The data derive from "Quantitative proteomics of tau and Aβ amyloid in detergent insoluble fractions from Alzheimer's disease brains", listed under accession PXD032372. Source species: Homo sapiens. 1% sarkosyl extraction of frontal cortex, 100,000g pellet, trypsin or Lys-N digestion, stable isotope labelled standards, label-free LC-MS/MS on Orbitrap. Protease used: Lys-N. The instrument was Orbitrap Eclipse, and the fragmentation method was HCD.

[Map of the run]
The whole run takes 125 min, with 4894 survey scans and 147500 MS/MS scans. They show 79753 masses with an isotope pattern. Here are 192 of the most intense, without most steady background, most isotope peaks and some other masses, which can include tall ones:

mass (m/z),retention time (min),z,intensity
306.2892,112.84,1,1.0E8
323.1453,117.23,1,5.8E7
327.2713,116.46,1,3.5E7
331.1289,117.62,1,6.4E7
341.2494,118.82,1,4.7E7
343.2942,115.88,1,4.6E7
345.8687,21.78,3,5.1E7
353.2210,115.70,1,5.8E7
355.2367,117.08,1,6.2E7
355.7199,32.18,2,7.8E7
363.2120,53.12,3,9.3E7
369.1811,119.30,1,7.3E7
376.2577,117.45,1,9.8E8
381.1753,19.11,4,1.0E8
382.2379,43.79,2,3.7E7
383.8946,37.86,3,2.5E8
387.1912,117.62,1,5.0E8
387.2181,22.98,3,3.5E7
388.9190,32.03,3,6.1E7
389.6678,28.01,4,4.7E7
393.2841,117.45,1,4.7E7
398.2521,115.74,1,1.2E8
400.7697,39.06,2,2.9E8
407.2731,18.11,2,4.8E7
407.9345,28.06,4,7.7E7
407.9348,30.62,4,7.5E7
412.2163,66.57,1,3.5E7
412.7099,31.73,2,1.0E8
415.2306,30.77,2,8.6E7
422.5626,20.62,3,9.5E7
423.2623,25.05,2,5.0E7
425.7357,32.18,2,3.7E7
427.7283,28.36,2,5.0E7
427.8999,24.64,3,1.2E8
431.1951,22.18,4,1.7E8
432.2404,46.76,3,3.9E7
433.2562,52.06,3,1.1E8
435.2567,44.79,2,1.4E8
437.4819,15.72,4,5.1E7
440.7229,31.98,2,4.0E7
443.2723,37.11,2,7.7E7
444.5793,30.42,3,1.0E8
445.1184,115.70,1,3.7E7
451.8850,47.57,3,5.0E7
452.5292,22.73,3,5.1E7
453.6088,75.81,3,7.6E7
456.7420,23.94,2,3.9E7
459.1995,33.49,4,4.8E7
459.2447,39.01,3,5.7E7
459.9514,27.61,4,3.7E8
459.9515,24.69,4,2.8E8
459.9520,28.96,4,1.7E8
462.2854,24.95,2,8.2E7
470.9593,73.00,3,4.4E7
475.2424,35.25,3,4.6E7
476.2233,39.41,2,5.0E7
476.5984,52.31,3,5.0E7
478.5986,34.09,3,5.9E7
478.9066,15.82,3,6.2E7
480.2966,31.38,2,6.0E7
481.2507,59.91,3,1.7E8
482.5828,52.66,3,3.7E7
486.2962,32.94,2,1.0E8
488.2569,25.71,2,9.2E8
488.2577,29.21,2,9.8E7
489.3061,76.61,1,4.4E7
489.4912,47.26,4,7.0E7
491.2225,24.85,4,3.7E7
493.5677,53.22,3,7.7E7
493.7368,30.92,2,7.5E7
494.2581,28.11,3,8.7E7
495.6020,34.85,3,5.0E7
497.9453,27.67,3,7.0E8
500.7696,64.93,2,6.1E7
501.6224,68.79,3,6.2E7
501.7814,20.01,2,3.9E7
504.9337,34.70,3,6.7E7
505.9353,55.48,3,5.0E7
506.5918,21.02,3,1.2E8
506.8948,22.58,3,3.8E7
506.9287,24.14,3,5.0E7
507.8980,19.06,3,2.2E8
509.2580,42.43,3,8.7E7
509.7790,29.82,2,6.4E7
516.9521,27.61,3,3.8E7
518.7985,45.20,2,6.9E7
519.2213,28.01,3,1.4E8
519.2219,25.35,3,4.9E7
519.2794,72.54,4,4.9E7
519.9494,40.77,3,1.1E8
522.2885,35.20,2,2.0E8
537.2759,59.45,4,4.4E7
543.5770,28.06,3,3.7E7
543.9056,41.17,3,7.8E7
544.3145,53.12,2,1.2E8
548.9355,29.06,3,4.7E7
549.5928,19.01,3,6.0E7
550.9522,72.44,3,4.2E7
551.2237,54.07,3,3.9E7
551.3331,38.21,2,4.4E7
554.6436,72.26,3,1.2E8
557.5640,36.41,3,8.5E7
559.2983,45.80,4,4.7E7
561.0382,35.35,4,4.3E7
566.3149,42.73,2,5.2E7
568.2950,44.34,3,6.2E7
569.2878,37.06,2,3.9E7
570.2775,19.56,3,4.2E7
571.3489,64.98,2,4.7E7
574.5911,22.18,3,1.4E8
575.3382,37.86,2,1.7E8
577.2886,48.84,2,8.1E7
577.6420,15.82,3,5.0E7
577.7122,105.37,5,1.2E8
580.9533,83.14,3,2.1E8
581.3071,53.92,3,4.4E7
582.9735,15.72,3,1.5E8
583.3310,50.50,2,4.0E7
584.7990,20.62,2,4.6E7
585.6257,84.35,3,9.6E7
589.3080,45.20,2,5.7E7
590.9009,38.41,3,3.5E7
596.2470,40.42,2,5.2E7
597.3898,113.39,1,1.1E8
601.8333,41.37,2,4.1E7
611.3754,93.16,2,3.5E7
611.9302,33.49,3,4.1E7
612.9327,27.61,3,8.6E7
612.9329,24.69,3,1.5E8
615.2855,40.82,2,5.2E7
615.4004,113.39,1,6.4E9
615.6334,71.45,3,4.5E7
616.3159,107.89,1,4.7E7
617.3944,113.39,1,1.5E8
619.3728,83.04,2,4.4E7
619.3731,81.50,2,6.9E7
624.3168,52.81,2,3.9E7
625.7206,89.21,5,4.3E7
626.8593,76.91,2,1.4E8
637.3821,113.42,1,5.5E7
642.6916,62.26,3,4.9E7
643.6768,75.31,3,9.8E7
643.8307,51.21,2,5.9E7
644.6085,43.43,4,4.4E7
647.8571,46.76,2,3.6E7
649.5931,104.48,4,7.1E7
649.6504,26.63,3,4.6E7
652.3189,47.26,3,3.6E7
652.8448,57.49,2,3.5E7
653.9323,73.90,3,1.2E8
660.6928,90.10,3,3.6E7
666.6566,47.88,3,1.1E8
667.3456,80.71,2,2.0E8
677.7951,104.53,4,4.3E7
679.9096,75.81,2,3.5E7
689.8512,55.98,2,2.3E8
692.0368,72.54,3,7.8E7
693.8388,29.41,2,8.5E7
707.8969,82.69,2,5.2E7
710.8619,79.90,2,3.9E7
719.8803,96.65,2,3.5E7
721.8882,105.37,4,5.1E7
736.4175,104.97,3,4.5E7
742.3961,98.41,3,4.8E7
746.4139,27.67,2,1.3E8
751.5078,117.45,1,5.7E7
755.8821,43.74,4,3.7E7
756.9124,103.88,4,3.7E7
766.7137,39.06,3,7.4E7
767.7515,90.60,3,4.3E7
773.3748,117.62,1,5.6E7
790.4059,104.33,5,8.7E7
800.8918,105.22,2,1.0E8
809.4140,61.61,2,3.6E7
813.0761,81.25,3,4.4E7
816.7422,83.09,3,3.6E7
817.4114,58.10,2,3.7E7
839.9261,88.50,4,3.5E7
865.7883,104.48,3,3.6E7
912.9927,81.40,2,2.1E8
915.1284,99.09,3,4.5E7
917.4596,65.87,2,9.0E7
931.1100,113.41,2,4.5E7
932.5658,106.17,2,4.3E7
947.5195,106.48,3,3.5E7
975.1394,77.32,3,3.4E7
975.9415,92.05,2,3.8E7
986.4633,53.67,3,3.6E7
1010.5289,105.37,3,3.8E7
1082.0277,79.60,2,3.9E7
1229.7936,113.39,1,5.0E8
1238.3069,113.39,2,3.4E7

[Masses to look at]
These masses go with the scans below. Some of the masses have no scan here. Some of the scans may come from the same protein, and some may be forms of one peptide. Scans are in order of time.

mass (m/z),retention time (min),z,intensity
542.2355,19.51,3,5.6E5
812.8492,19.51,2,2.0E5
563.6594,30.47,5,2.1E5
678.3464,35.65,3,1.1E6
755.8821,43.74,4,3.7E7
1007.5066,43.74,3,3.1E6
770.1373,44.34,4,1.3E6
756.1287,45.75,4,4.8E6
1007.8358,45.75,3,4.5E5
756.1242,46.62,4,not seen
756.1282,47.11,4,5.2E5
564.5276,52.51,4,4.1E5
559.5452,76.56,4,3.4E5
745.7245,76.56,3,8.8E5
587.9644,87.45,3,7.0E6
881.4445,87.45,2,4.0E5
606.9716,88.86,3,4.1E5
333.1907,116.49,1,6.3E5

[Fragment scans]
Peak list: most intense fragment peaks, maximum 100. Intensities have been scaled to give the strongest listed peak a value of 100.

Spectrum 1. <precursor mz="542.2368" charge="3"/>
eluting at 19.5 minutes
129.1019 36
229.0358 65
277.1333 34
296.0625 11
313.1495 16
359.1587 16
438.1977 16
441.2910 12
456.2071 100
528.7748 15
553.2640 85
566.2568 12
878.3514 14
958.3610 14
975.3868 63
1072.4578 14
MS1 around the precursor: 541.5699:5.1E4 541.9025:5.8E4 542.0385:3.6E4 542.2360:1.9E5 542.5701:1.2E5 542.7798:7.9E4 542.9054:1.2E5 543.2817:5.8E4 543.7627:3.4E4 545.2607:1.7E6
Match: KDDPPPPEDDENKE
Confidence: probable, 90%
Explained peaks:
mz,ion
878.3514,y7
975.3868,y8
1072.4578,y9
359.1587,b3
456.2071,b4
553.2640,b5
277.1333,b5²⁺
958.3610,y8-NH3
438.1977,b4-H2O

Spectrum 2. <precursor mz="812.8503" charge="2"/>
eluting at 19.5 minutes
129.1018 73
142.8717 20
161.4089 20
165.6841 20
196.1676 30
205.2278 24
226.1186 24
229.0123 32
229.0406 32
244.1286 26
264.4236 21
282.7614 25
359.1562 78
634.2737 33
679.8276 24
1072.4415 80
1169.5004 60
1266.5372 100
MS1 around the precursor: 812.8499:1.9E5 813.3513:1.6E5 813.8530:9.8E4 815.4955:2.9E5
Match: KDDPPPPEDDENKE
Confidence: probable, 90%
Explained peaks:
mz,ion
634.2737,y5
1072.4415,y9
1169.5004,y10
1266.5372,y11
244.1286,b2
359.1562,b3
226.1186,b2-H2O

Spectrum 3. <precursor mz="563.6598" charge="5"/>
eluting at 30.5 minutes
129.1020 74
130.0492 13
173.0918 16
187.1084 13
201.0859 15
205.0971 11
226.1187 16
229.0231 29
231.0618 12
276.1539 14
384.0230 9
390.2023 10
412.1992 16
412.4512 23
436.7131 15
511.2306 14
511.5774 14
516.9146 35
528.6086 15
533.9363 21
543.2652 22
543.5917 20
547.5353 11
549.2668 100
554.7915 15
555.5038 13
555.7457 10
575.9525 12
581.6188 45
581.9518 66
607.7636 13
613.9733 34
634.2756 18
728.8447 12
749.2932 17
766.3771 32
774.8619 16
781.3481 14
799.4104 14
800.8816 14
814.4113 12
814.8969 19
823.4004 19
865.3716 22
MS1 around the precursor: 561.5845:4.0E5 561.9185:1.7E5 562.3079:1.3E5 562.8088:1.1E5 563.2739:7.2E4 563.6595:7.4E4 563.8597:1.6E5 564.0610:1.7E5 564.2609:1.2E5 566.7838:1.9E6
Match: KVIQWC[+57.0215]THHKDDPPPPEDDENKE
Confidence: probable, 90%
Explained peaks:
mz,ion
276.1539,y2
390.2023,y3
634.2756,y5
749.2932,y6
774.8619,b12²⁺
516.9146,b12³⁺
823.4004,b13²⁺
549.2668,b13³⁺
581.6188,b14³⁺
613.9733,b15³⁺
130.0492,y1-H2O
814.8969,b13-NH3²⁺
581.9518,b14³⁺ iso1

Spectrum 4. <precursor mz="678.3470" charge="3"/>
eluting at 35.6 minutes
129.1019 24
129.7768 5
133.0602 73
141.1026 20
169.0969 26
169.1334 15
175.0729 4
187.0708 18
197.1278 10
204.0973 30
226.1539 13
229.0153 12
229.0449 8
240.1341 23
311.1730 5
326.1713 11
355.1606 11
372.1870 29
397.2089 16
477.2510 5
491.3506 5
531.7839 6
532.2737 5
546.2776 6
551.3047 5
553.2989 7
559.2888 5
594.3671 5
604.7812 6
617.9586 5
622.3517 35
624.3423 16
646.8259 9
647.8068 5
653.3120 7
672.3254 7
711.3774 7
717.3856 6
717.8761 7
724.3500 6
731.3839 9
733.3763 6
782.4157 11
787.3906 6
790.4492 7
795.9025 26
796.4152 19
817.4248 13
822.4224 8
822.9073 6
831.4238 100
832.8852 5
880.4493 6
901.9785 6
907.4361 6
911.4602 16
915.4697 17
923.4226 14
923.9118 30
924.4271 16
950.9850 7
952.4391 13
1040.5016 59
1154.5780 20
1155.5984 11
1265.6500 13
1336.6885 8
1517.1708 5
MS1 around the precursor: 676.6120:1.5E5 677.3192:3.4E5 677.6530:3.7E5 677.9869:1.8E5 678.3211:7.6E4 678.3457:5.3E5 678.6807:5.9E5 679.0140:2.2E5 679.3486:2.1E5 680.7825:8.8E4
Match: KAQGPAASAEEPKPVEAPAAN
Confidence: secure, 99%
Explained peaks:
mz,ion
133.0602,y1
204.0973,y2
372.1870,y4
553.2989,b6
624.3423,b7
711.3774,b8
782.4157,b9
911.4602,b10
1040.5016,b11
1265.6500,b13
731.3839,b15²⁺
795.9025,b16²⁺
831.4238,b17²⁺
915.4697,b19²⁺
950.9850,b20²⁺
187.0708,y2-NH3
355.1606,y4-NH3
653.3120,y13-NH3²⁺
311.1730,b3-NH3
787.3906,b16-NH3²⁺
822.4224,b17-H2O²⁺
822.9073,b17-NH3²⁺
141.1026,internal-PA-CO
169.0969,internal-PA
169.1334,internal-PV-CO
197.1278,internal-PV
226.1539,internal-PK
240.1341,internal-PAA
326.1713,internal-PVE
397.2089,internal-PVEA
622.3517,internal-PKPVEA

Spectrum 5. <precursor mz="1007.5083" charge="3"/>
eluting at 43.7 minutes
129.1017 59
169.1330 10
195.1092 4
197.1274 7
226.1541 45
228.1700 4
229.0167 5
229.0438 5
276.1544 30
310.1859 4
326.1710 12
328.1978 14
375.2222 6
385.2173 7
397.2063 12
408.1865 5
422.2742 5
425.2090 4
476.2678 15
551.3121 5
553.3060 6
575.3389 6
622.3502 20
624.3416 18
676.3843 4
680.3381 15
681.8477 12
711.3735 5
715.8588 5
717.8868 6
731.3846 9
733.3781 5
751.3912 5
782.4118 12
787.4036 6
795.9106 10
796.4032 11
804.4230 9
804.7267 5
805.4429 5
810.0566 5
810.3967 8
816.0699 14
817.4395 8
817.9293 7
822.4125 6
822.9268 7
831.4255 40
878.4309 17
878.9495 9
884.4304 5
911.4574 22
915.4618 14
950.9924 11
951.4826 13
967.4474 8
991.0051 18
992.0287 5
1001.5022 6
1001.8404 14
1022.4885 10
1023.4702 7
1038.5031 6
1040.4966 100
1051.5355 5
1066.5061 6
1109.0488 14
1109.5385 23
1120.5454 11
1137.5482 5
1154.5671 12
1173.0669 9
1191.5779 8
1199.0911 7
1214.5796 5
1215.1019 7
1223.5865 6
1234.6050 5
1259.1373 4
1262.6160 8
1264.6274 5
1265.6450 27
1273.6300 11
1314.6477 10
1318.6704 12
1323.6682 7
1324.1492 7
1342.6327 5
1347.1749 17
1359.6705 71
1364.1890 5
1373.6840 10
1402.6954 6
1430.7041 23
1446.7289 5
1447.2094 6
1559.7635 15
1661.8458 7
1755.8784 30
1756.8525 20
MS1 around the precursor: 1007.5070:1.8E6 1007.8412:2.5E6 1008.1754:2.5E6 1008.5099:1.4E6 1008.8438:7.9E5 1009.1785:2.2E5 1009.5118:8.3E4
Relative to scan 4, this peptide measures about 987.48 Da heavier. The peaks in common include that scan's b10, b11, b13, b15²⁺, b16²⁺, b17²⁺, b19²⁺ and b20²⁺. Shifted by that mass: that scan's y1 to 1120.5454 (y10 here), y2 to 1191.5779 (y11 here), y4 to 1359.6705 (y13 here).
Match: KAQGPAASAEEPKPVEAPAANSDQTVTVKE
Confidence: secure, 99%
Explained peaks:
mz,ion
276.1544,y2
375.2222,y3
476.2678,y4
575.3389,y5
676.3843,y6
1120.5454,y10
1191.5779,y11
1262.6160,y12
1359.6705,y13
680.3381,y13²⁺
1430.7041,y14
715.8588,y14²⁺
1559.7635,y15
1755.8784,y17
878.4309,y17²⁺
991.0051,y19²⁺
1199.0911,y23²⁺
1234.6050,y24²⁺
1318.6704,y26²⁺
1347.1749,y27²⁺
1446.7289,y29²⁺
328.1978,b3
385.2173,b4
553.3060,b6
624.3416,b7
711.3735,b8
782.4118,b9
911.4574,b10
1040.4966,b11
1137.5482,b12
1265.6450,b13
681.8477,b14²⁺
731.3846,b15²⁺
795.9106,b16²⁺
1661.8458,b17
831.4255,b17²⁺
915.4618,b19²⁺
950.9924,b20²⁺
1051.5355,b22²⁺
1109.0488,b23²⁺
1173.0669,b24²⁺
1223.5865,b25²⁺
1323.6682,b27²⁺
1342.6327,y13-NH3
1402.6954,y28-NH3²⁺
310.1859,b3-H2O
1022.4885,b11-H2O
1023.4702,b11-NH3
787.4036,b16-NH3²⁺
822.4125,b17-H2O²⁺
1214.5796,b25-H2O²⁺
1264.6274,b26-NH3²⁺
1314.6477,b27-H2O²⁺
1364.1890,b28-H2O²⁺
1001.5022,precursor-H2O³⁺
1001.8404,precursor-NH3³⁺
169.1330,internal-PV-CO
197.1274,internal-PV
226.1541,internal-PK
228.1700,internal-VK
326.1710,internal-PVE
397.2063,internal-PVEA
422.2742,internal-PKPV
622.3502,internal-PKPVEA

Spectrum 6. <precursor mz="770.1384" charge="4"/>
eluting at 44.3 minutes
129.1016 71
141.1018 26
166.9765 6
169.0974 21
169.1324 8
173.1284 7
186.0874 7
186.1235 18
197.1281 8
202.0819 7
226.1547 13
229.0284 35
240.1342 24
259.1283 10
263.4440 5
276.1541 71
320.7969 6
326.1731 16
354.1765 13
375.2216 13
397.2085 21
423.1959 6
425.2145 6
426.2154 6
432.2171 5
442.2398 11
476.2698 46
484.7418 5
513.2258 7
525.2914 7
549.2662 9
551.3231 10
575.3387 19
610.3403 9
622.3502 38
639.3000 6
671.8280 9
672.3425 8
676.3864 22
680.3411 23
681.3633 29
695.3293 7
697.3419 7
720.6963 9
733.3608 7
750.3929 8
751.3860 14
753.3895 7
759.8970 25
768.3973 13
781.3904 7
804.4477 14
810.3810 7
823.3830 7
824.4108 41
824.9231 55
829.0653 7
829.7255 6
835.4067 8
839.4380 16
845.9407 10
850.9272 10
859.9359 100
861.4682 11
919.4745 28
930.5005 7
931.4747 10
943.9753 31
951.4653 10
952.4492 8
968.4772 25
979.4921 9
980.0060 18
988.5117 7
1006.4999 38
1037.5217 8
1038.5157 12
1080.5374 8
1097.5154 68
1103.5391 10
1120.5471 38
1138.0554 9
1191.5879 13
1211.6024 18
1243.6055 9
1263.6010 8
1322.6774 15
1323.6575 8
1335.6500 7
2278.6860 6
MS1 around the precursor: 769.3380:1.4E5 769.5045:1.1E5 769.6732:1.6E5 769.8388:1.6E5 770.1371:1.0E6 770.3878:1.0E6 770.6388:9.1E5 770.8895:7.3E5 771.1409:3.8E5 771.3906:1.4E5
Compared with scan 5, the neutral mass is about 57.02 Da heavier. Recurring here: that scan's y2, y3, y4, y5, y6, y10, y11 and y13²⁺. Moved by the same mass: scan 5's b4 to 442.2398, b6 to 610.3403, b7 to 681.3633, b8 to 768.3973, b9 to 839.4380.
Match: K[+57.0215]AQGPAASAEEPKPVEAPAANSDQTVTVKE
Confidence: favoured, 70%
Alternative assignments: [+57.0215]-KAQGPAASAEEPKPVEAPAANSDQTVTVKE (outside chance, 15%)
Explained peaks under the best match:
mz,ion
276.1541,y2
375.2216,y3
476.2698,y4
575.3387,y5
676.3864,y6
804.4477,y7
919.4745,y8
1006.4999,y9
1120.5471,y10
1191.5879,y11
680.3411,y13²⁺
442.2398,b4
610.3403,b6
681.3633,b7
768.3973,b8
839.4380,b9
968.4772,b10
484.7418,b10²⁺
1097.5154,b11
549.2662,b11²⁺
1322.6774,b13
759.8970,b15²⁺
824.4108,b16²⁺
859.9359,b17²⁺
943.9753,b19²⁺
979.4921,b20²⁺
259.1283,y2-NH3
1103.5391,y10-NH3
671.8280,y13-NH3²⁺
240.1342,b2-NH3
425.2145,b4-NH3
750.3929,b8-H2O
951.4653,b10-NH3
850.9272,b17-H2O²⁺
1243.6055,b25-NH3²⁺
141.1018,internal-PA-CO
169.0974,internal-PA
169.1324,internal-PV-CO
186.0874,internal-QG
197.1281,internal-PV
202.0819,internal-NS
226.1547,internal-PK
326.1731,internal-PVE
354.1765,internal-AQGP
397.2085,internal-PVEA
622.3502,internal-PKPVEA

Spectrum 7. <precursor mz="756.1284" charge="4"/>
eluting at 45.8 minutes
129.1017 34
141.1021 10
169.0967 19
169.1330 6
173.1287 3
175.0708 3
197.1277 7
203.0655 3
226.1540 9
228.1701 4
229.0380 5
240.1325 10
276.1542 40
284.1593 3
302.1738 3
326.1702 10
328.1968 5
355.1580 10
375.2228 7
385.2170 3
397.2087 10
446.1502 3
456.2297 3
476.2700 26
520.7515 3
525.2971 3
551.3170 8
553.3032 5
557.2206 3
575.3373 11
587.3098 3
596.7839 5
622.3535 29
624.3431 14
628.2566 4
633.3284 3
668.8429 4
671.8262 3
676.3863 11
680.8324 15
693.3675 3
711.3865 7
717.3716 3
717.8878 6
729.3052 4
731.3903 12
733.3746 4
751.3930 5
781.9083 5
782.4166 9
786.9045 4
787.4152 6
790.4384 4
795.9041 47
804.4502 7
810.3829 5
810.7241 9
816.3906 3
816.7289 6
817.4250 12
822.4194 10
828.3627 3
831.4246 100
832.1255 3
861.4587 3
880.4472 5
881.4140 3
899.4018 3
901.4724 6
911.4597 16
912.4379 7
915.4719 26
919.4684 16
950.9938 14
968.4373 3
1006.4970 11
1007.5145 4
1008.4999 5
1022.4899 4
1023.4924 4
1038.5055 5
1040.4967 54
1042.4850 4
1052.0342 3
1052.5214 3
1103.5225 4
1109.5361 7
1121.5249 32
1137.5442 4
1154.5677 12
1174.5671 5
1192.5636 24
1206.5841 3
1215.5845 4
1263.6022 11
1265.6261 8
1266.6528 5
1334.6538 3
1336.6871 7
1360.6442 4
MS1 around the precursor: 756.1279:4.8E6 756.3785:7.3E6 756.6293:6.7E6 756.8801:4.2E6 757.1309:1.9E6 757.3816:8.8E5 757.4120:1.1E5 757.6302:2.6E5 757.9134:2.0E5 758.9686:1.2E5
Relative to scan 5, this peptide measures about 0.98 Da heavier. Shared peaks include scan 5's b17²⁺, b19²⁺, b20²⁺, y2, y3, y4, y5 and y6. Moved by the same mass, divided by the ion's charge: that scan's b22²⁺ to 1052.0342, b23²⁺ to 1109.5361, y10 to 1121.5249, y11 to 1192.5636, y12 to 1263.6022.
Match: KAQGPAASAEEPKPVEAPAAN[+0.9840]SDQTVTVKE
Confidence: secure, 99%
Explained peaks:
mz,ion
276.1542,y2
375.2228,y3
476.2700,y4
575.3373,y5
676.3863,y6
804.4502,y7
919.4684,y8
1006.4970,y9
1121.5249,y10
1192.5636,y11
596.7839,y11²⁺
1263.6022,y12
1360.6442,y13
680.8324,y13²⁺
328.1968,b3
385.2170,b4
553.3032,b6
624.3431,b7
711.3865,b8
782.4166,b9
911.4597,b10
456.2297,b10²⁺
1040.4967,b11
520.7515,b11²⁺
1137.5442,b12
1265.6261,b13
633.3284,b13²⁺
731.3903,b15²⁺
795.9041,b16²⁺
831.4246,b17²⁺
915.4719,b19²⁺
950.9938,b20²⁺
1008.4999,b21²⁺
1052.0342,b22²⁺
1109.5361,b23²⁺
816.3906,b25³⁺
787.4152,y7-NH3
901.4724,y8-H2O
1103.5225,y10-H2O
1174.5671,y11-H2O
671.8262,y13-H2O²⁺
693.3675,b8-H2O
1022.4899,b11-H2O
786.9045,b16-H2O²⁺
822.4194,b17-H2O²⁺
1215.5845,b25-NH3²⁺
141.1021,internal-PA-CO
169.0967,internal-PA
169.1330,internal-PV-CO
175.0708,internal-N[+0.9840]S-CO
197.1277,internal-PV
203.0655,internal-N[+0.9840]S
226.1540,internal-PK
228.1701,internal-VK
240.1325,internal-PAA
326.1702,internal-PVE
355.1580,internal-PAAN[+0.9840]
397.2087,internal-PVEA
446.1502,internal-N[+0.9840]SDQ
551.3170,internal-PKPVE
557.2206,internal-PAAN[+0.9840]SD
622.3535,internal-PKPVEA
816.7289,b25³⁺ iso1
1023.4924,b11-H2O iso1

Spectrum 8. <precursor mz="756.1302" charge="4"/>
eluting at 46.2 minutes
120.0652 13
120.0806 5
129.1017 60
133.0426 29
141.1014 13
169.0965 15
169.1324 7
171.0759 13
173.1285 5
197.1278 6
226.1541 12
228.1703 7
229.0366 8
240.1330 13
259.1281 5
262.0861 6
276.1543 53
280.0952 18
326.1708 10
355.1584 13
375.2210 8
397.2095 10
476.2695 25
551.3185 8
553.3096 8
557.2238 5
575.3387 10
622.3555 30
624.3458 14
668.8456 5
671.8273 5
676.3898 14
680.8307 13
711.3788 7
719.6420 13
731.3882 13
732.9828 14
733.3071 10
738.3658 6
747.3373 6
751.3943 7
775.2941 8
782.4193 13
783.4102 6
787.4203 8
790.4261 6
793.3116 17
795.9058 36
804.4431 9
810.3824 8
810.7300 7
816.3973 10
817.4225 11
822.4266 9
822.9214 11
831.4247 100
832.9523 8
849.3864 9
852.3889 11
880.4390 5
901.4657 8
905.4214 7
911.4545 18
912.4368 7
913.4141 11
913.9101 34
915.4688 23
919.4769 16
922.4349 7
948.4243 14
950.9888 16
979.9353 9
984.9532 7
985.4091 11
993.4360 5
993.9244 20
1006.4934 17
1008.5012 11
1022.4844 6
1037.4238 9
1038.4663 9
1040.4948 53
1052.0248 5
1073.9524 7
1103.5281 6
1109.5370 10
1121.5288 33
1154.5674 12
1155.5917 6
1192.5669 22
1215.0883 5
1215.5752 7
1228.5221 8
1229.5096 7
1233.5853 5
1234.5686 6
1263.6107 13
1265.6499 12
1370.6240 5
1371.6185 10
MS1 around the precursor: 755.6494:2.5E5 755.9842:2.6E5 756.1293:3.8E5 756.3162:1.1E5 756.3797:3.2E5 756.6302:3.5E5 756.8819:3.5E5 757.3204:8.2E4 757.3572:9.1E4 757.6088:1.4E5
The same precursor as scan 7 and at about the same time. Shared peaks include scan 7's y6, y7, y8, y9, y10, y11, y12 and y13²⁺.
Match: KAQGPAASAEEPKPVEAPAAN[+0.9840]SDQTVTVKE
Confidence: secure, 99%
Explained peaks:
mz,ion
276.1543,y2
375.2210,y3
476.2695,y4
575.3387,y5
676.3898,y6
804.4431,y7
919.4769,y8
1006.4934,y9
1121.5288,y10
1192.5669,y11
1263.6107,y12
680.8307,y13²⁺
553.3096,b6
624.3458,b7
711.3788,b8
782.4193,b9
911.4545,b10
1040.4948,b11
1265.6499,b13
731.3882,b15²⁺
795.9058,b16²⁺
831.4247,b17²⁺
915.4688,b19²⁺
950.9888,b20²⁺
1008.5012,b21²⁺
1052.0248,b22²⁺
1109.5370,b23²⁺
816.3973,b25³⁺
259.1281,y2-NH3
787.4203,y7-NH3
901.4657,y8-H2O
1103.5281,y10-H2O
671.8273,y13-H2O²⁺
1022.4844,b11-H2O
822.4266,b17-H2O²⁺
822.9214,b17-NH3²⁺
1215.0883,b25-H2O²⁺
1215.5752,b25-NH3²⁺
141.1014,internal-PA-CO
169.0965,internal-PA
169.1324,internal-PV-CO
197.1278,internal-PV
226.1541,internal-PK
228.1703,internal-VK
240.1330,internal-PAA
326.1708,internal-PVE
355.1584,internal-PAAN[+0.9840]
397.2095,internal-PVEA
551.3185,internal-PKPVE
622.3555,internal-PKPVEA

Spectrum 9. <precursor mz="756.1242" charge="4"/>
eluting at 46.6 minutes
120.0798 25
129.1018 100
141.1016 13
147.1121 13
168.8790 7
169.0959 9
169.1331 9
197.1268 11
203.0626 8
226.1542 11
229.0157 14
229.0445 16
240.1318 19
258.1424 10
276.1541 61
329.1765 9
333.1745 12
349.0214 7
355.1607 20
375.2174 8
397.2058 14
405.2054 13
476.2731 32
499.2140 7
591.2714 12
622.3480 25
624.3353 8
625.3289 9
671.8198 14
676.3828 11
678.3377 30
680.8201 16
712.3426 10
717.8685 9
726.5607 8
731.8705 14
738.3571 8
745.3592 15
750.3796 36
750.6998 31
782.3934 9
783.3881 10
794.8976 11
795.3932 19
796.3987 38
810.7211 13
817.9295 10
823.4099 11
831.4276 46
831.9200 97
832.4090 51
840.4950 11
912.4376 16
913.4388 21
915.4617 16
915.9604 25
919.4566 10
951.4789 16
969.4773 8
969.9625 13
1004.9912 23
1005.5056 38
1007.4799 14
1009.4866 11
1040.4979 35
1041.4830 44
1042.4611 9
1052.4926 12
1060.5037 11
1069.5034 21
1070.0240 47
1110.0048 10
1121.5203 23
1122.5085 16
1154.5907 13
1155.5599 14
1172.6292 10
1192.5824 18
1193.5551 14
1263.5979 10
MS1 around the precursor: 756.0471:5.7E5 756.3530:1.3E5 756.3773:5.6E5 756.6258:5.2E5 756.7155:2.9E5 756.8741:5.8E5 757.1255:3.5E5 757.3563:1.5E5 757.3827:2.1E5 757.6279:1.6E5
The same precursor as scan 7. A modification may sit on another residue here, which would move the fragments between the two sites. Shared peaks include scan 7's y2, y3, y4, y6 and y8.
Match: KAQ[+0.9840]GPAASAEEPKPVEAPAANSDQTVTVKE
Confidence: probable, 85%
Explained peaks:
mz,ion
276.1541,y2
375.2174,y3
476.2731,y4
676.3828,y6
919.4566,y8
1155.5599,y22²⁺
823.4099,y24³⁺
329.1765,b3
625.3289,b7
783.3881,b9
912.4376,b10
1041.4830,b11
731.8705,b15²⁺
796.3987,b16²⁺
831.9200,b17²⁺
915.9604,b19²⁺
951.4789,b20²⁺
258.1424,y2-H2O
671.8198,y13-NH3²⁺
1121.5203,b12-NH3
240.1318,internal-PAA
355.1607,internal-AQ[+0.9840]GP
397.2058,internal-PVEA
622.3480,internal-PKPVEA

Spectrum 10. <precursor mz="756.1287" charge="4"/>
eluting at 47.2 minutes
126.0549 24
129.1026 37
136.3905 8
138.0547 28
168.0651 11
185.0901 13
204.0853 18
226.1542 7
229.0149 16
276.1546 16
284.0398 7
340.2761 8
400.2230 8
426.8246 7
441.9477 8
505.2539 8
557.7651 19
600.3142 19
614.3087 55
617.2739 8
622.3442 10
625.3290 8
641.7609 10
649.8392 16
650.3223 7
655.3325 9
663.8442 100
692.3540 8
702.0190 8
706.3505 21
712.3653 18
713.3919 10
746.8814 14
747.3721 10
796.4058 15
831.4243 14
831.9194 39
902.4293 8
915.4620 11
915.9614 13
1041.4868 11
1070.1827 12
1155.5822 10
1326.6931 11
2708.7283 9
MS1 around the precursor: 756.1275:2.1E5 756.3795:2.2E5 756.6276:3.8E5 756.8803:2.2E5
The same precursor as scan 9. Shared peaks include scan 9's b7, b11, b16²⁺, b17²⁺, b19²⁺, y2 and y22²⁺.
Match: KAQ[+0.9840]GPAASAEEPKPVEAPAANSDQTVTVKE
Confidence: uncertain, 55%
Explained peaks:
mz,ion
276.1546,y2
1155.5822,y22²⁺
706.3505,y28⁴⁺
625.3290,b7
712.3653,b8
1041.4868,b11
796.4058,b16²⁺
831.9194,b17²⁺
915.9614,b19²⁺
902.4293,y8-NH3
185.0901,b4-NH3²⁺

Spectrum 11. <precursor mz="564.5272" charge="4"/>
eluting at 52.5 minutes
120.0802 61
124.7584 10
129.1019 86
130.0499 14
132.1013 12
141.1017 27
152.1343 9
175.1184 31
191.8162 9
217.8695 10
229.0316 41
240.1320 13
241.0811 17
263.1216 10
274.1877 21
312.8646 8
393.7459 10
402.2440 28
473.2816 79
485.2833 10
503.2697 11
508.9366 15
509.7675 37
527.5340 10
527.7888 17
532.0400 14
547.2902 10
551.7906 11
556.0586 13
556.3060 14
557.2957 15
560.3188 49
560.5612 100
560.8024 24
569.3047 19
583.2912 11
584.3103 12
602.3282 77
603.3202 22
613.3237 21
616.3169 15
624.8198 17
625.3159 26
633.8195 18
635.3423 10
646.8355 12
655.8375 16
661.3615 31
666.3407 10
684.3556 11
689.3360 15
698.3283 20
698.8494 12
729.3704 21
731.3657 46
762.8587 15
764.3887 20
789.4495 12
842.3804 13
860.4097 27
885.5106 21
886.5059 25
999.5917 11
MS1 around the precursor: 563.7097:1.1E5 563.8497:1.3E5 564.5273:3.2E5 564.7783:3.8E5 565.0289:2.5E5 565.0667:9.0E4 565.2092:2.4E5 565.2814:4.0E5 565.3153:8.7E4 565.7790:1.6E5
Match: [+57.0215]-KTFNIKNDFTEEEEAQVR
Confidence: outside chance, 20%
Alternative assignments: KTFNIK[+57.0215]NDFTEEEEAQVR (outside chance, 20%); KTFNIKND[+57.0215]FTEEEEAQVR (outside chance, 10%); K[+57.0215]TFNIKNDFTEEEEAQVR (outside chance, 10%)
Explained peaks under the best match:
mz,ion
175.1184,y1
274.1877,y2
402.2440,y3
473.2816,y4
602.3282,y5
731.3657,y6
860.4097,y7
661.3615,b5
789.4495,b6
509.7675,b8²⁺
633.8195,b10²⁺
762.8587,b12²⁺
584.3103,y5-H2O
624.8198,b10-H2O²⁺
625.3159,b10-NH3²⁺
689.3360,b11-H2O²⁺
120.0802,imm F

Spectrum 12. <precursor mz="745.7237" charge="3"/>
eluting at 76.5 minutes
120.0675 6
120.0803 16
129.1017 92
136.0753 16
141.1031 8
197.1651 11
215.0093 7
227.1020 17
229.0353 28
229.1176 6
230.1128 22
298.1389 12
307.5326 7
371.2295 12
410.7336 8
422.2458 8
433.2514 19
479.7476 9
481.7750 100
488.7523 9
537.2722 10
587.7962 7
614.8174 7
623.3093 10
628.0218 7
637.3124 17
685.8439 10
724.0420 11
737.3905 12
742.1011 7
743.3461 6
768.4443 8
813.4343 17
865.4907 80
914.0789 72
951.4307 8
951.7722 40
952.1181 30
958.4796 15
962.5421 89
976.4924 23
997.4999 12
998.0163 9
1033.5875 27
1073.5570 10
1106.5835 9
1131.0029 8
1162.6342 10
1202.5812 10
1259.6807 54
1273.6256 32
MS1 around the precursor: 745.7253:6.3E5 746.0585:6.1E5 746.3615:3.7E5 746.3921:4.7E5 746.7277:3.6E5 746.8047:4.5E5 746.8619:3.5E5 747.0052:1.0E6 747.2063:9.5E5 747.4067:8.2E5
Match: KIEC[+57.0215]GPKYPEAPPFVRFVT
Confidence: secure, 99%
Explained peaks:
mz,ion
120.0675,y1
768.4443,y6
865.4907,y7
433.2514,y7²⁺
962.5421,y8
481.7750,y8²⁺
1033.5875,y9
1162.6342,y10
1259.6807,y11
997.4999,y17²⁺
371.2295,b3
813.4343,b7
976.4924,b8
488.7523,b8²⁺
1073.5570,b9
537.2722,b9²⁺
1202.5812,b10
1273.6256,b11
637.3124,b11²⁺
685.8439,b12²⁺
958.4796,b8-H2O
479.7476,b8-H2O²⁺
227.1020,internal-PE
298.1389,internal-PEA
120.0803,imm F
136.0753,imm Y

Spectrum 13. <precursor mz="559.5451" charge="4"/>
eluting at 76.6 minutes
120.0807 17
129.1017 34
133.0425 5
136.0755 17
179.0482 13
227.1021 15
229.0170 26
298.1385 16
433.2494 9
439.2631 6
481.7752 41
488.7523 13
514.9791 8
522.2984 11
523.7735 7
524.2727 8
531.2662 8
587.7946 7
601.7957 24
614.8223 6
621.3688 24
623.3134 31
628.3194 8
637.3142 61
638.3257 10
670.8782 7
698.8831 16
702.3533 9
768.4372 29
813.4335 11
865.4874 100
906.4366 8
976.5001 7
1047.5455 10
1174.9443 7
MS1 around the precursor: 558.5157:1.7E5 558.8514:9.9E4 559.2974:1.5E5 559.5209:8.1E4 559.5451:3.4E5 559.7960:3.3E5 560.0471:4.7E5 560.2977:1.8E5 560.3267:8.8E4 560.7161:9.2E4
The same neutral mass as scan 12, at another charge and at about the same time. Recurring here: scan 12's b7, b8, b8²⁺, b11²⁺, y6, y7, y7²⁺ and y8²⁺.
Match: KIEC[+57.0215]GPKYPEAPPFVRFVT
Confidence: secure, 99%
Explained peaks:
mz,ion
522.2984,y4
621.3688,y5
768.4372,y6
865.4874,y7
433.2494,y7²⁺
481.7752,y8²⁺
531.2662,b4
813.4335,b7
976.5001,b8
488.7523,b8²⁺
601.7957,b10²⁺
637.3142,b11²⁺
628.3194,b11-H2O²⁺
227.1021,internal-PE
298.1385,internal-PEA
120.0807,imm F
133.0425,imm C(cam)
136.0755,imm Y

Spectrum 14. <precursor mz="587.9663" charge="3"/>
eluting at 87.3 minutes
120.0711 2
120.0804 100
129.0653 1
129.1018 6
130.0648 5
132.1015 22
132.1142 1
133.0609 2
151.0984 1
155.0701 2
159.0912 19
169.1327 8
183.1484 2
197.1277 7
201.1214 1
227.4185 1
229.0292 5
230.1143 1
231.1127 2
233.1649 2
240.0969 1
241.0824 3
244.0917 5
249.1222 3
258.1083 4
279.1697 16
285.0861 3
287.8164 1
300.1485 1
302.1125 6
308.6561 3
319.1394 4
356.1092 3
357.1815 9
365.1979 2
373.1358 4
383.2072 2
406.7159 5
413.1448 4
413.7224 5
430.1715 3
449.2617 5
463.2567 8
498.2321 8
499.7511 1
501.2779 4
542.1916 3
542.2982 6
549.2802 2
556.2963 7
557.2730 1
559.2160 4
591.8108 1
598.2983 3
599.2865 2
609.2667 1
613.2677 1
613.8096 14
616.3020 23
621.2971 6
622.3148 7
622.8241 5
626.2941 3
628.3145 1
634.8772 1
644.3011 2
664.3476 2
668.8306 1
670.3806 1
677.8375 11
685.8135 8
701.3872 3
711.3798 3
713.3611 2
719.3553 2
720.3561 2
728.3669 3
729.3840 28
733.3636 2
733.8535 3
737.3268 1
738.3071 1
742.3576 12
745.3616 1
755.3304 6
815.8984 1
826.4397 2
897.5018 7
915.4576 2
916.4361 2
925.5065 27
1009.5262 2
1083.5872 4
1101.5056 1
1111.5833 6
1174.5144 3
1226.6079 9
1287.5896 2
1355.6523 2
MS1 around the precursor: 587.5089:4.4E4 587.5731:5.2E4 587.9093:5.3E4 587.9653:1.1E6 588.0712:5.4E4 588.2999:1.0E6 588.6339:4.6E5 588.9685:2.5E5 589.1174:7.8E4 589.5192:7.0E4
Match: KRTDDIPVWDQEFL
Confidence: secure, 99%
Explained peaks:
mz,ion
132.1015,y1
279.1697,y2
501.2779,b4
616.3020,b5
308.6561,b5²⁺
729.3840,b6
365.1979,b6²⁺
826.4397,b7
413.7224,b7²⁺
925.5065,b8
463.2567,b8²⁺
1111.5833,b9
556.2963,b9²⁺
1226.6079,b10
613.8096,b10²⁺
677.8375,b11²⁺
742.3576,b12²⁺
815.8984,b13²⁺
598.2983,b5-H2O
711.3798,b6-H2O
668.8306,b11-H2O²⁺
733.8535,b12-NH3²⁺
701.3872,a6
1083.5872,a9
169.1327,internal-PV-CO
197.1277,internal-PV
230.1143,internal-QE-CO
240.0969,internal-QE-H2O
244.0917,internal-DQ
258.1083,internal-QE
302.1125,internal-WD
373.1358,internal-DQE
383.2072,internal-PVW
430.1715,internal-WDQ
498.2321,internal-PVWD
559.2160,internal-WDQE
626.2941,internal-PVWDQ
755.3304,internal-PVWDQE
120.0804,imm F
159.0912,imm W

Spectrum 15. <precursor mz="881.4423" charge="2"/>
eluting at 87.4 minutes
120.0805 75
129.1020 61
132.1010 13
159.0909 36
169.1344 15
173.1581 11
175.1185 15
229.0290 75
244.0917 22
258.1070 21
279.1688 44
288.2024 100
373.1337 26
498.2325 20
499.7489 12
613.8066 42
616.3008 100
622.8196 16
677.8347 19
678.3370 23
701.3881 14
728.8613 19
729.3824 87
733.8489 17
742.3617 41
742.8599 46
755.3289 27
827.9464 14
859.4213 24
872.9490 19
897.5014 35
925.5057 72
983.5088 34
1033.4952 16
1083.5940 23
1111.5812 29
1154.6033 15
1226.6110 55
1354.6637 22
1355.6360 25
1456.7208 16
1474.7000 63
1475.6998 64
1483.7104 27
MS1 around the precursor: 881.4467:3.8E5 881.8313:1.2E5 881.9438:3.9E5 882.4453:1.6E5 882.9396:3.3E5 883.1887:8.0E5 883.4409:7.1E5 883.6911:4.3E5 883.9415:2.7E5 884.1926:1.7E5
The same neutral mass as scan 14, in a different charge state and at about the same time. Shared peaks include that scan's b8, b9, b10, b10²⁺, b11²⁺, b12²⁺, y1 and y2.
Match: KRTDDIPVWDQEFL
Confidence: secure, 99%
Explained peaks:
mz,ion
132.1010,y1
279.1688,y2
1033.4952,y8
616.3008,b5
729.3824,b6
925.5057,b8
1111.5812,b9
1226.6110,b10
613.8066,b10²⁺
1354.6637,b11
677.8347,b11²⁺
1483.7104,b12
742.3617,b12²⁺
733.8489,b12-NH3²⁺
701.3881,a6
1083.5940,a9
244.0917,internal-DQ
258.1070,internal-QE
373.1337,internal-DQE
498.2325,internal-PVWD
755.3289,internal-PVWDQE
120.0805,imm F
159.0909,imm W
678.3370,b11²⁺ iso1
742.8599,b12²⁺ iso1

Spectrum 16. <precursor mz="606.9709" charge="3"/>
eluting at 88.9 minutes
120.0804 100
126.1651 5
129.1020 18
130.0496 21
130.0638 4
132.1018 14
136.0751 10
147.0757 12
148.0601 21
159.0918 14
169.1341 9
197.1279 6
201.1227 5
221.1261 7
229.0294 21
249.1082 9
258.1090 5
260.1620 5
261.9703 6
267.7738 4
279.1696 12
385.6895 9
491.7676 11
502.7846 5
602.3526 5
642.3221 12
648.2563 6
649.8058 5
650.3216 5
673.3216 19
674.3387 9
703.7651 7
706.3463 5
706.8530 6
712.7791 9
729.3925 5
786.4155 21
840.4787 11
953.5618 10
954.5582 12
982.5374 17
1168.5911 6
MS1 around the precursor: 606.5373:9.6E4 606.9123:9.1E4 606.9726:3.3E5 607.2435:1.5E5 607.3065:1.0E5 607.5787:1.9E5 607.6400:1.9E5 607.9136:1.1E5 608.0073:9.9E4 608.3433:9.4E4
Match: KRTD[+57.0215]DIPVWDQEFL
Confidence: outside chance, 35%
Alternative assignments: KRTDD[+57.0215]IPVWDQEFL (outside chance, 35%)
Explained peaks under the best match:
mz,ion
132.1018,y1
279.1696,y2
673.3216,b5
786.4155,b6
982.5374,b8
491.7676,b8²⁺
1168.5911,b9
642.3221,b10²⁺
706.3463,b11²⁺
169.1341,internal-PV-CO
197.1279,internal-PV
258.1090,internal-QE
120.0804,imm F
159.0918,imm W
706.8530,b11²⁺ iso1

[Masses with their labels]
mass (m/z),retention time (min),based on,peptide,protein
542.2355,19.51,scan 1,KDDPPPPEDDENKE,SKP1
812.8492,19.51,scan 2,KDDPPPPEDDENKE,SKP1
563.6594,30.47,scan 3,KVIQWC[+57.0215]THHKDDPPPPEDDENKE,SKP1
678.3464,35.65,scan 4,KAQGPAASAEEPKPVEAPAAN,BASP1
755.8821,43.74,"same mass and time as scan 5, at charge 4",KAQGPAASAEEPKPVEAPAANSDQTVTVKE,BASP1
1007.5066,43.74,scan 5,KAQGPAASAEEPKPVEAPAANSDQTVTVKE,BASP1
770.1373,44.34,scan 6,K[+57.0215]AQGPAASAEEPKPVEAPAANSDQTVTVKE (site uncertain),BASP1
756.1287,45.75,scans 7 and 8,KAQGPAASAEEPKPVEAPAAN[+0.9840]SDQTVTVKE,BASP1
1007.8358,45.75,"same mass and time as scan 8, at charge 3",KAQGPAASAEEPKPVEAPAAN[+0.9840]SDQTVTVKE,BASP1
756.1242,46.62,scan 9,KAQ[+0.9840]GPAASAEEPKPVEAPAANSDQTVTVKE,BASP1
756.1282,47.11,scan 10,KAQ[+0.9840]GPAASAEEPKPVEAPAANSDQTVTVKE (uncertain),"BASP1, if the peptide is right"
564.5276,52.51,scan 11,[+57.0215]-KTFNIKNDFTEEEEAQVR (only a guess),"SKP1, if the peptide is right"
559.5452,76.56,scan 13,KIEC[+57.0215]GPKYPEAPPFVRFVT,UBE2V1
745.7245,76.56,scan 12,KIEC[+57.0215]GPKYPEAPPFVRFVT,UBE2V1
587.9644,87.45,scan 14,KRTDDIPVWDQEFL,SKP1
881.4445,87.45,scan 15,KRTDDIPVWDQEFL,SKP1
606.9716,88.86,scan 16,KRTD[+57.0215]DIPVWDQEFL (only a guess),"SKP1, if the peptide is right"
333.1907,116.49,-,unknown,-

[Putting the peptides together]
- Scans 1, 2, 3, 14 and 15: 3 peptides of S-phase kinase-associated protein 1 (SKP1, P63208). These scans cover residues 57-93 of its 163 residues. Scans 11 and 16 may belong here too.
- Scans 4, 5, 6, 7, 8 and 9: 2 peptides of Brain acid soluble protein 1 (BASP1, P80723). These scans cover residues 198-227 of its 227 residues. Scan 10 may belong here too.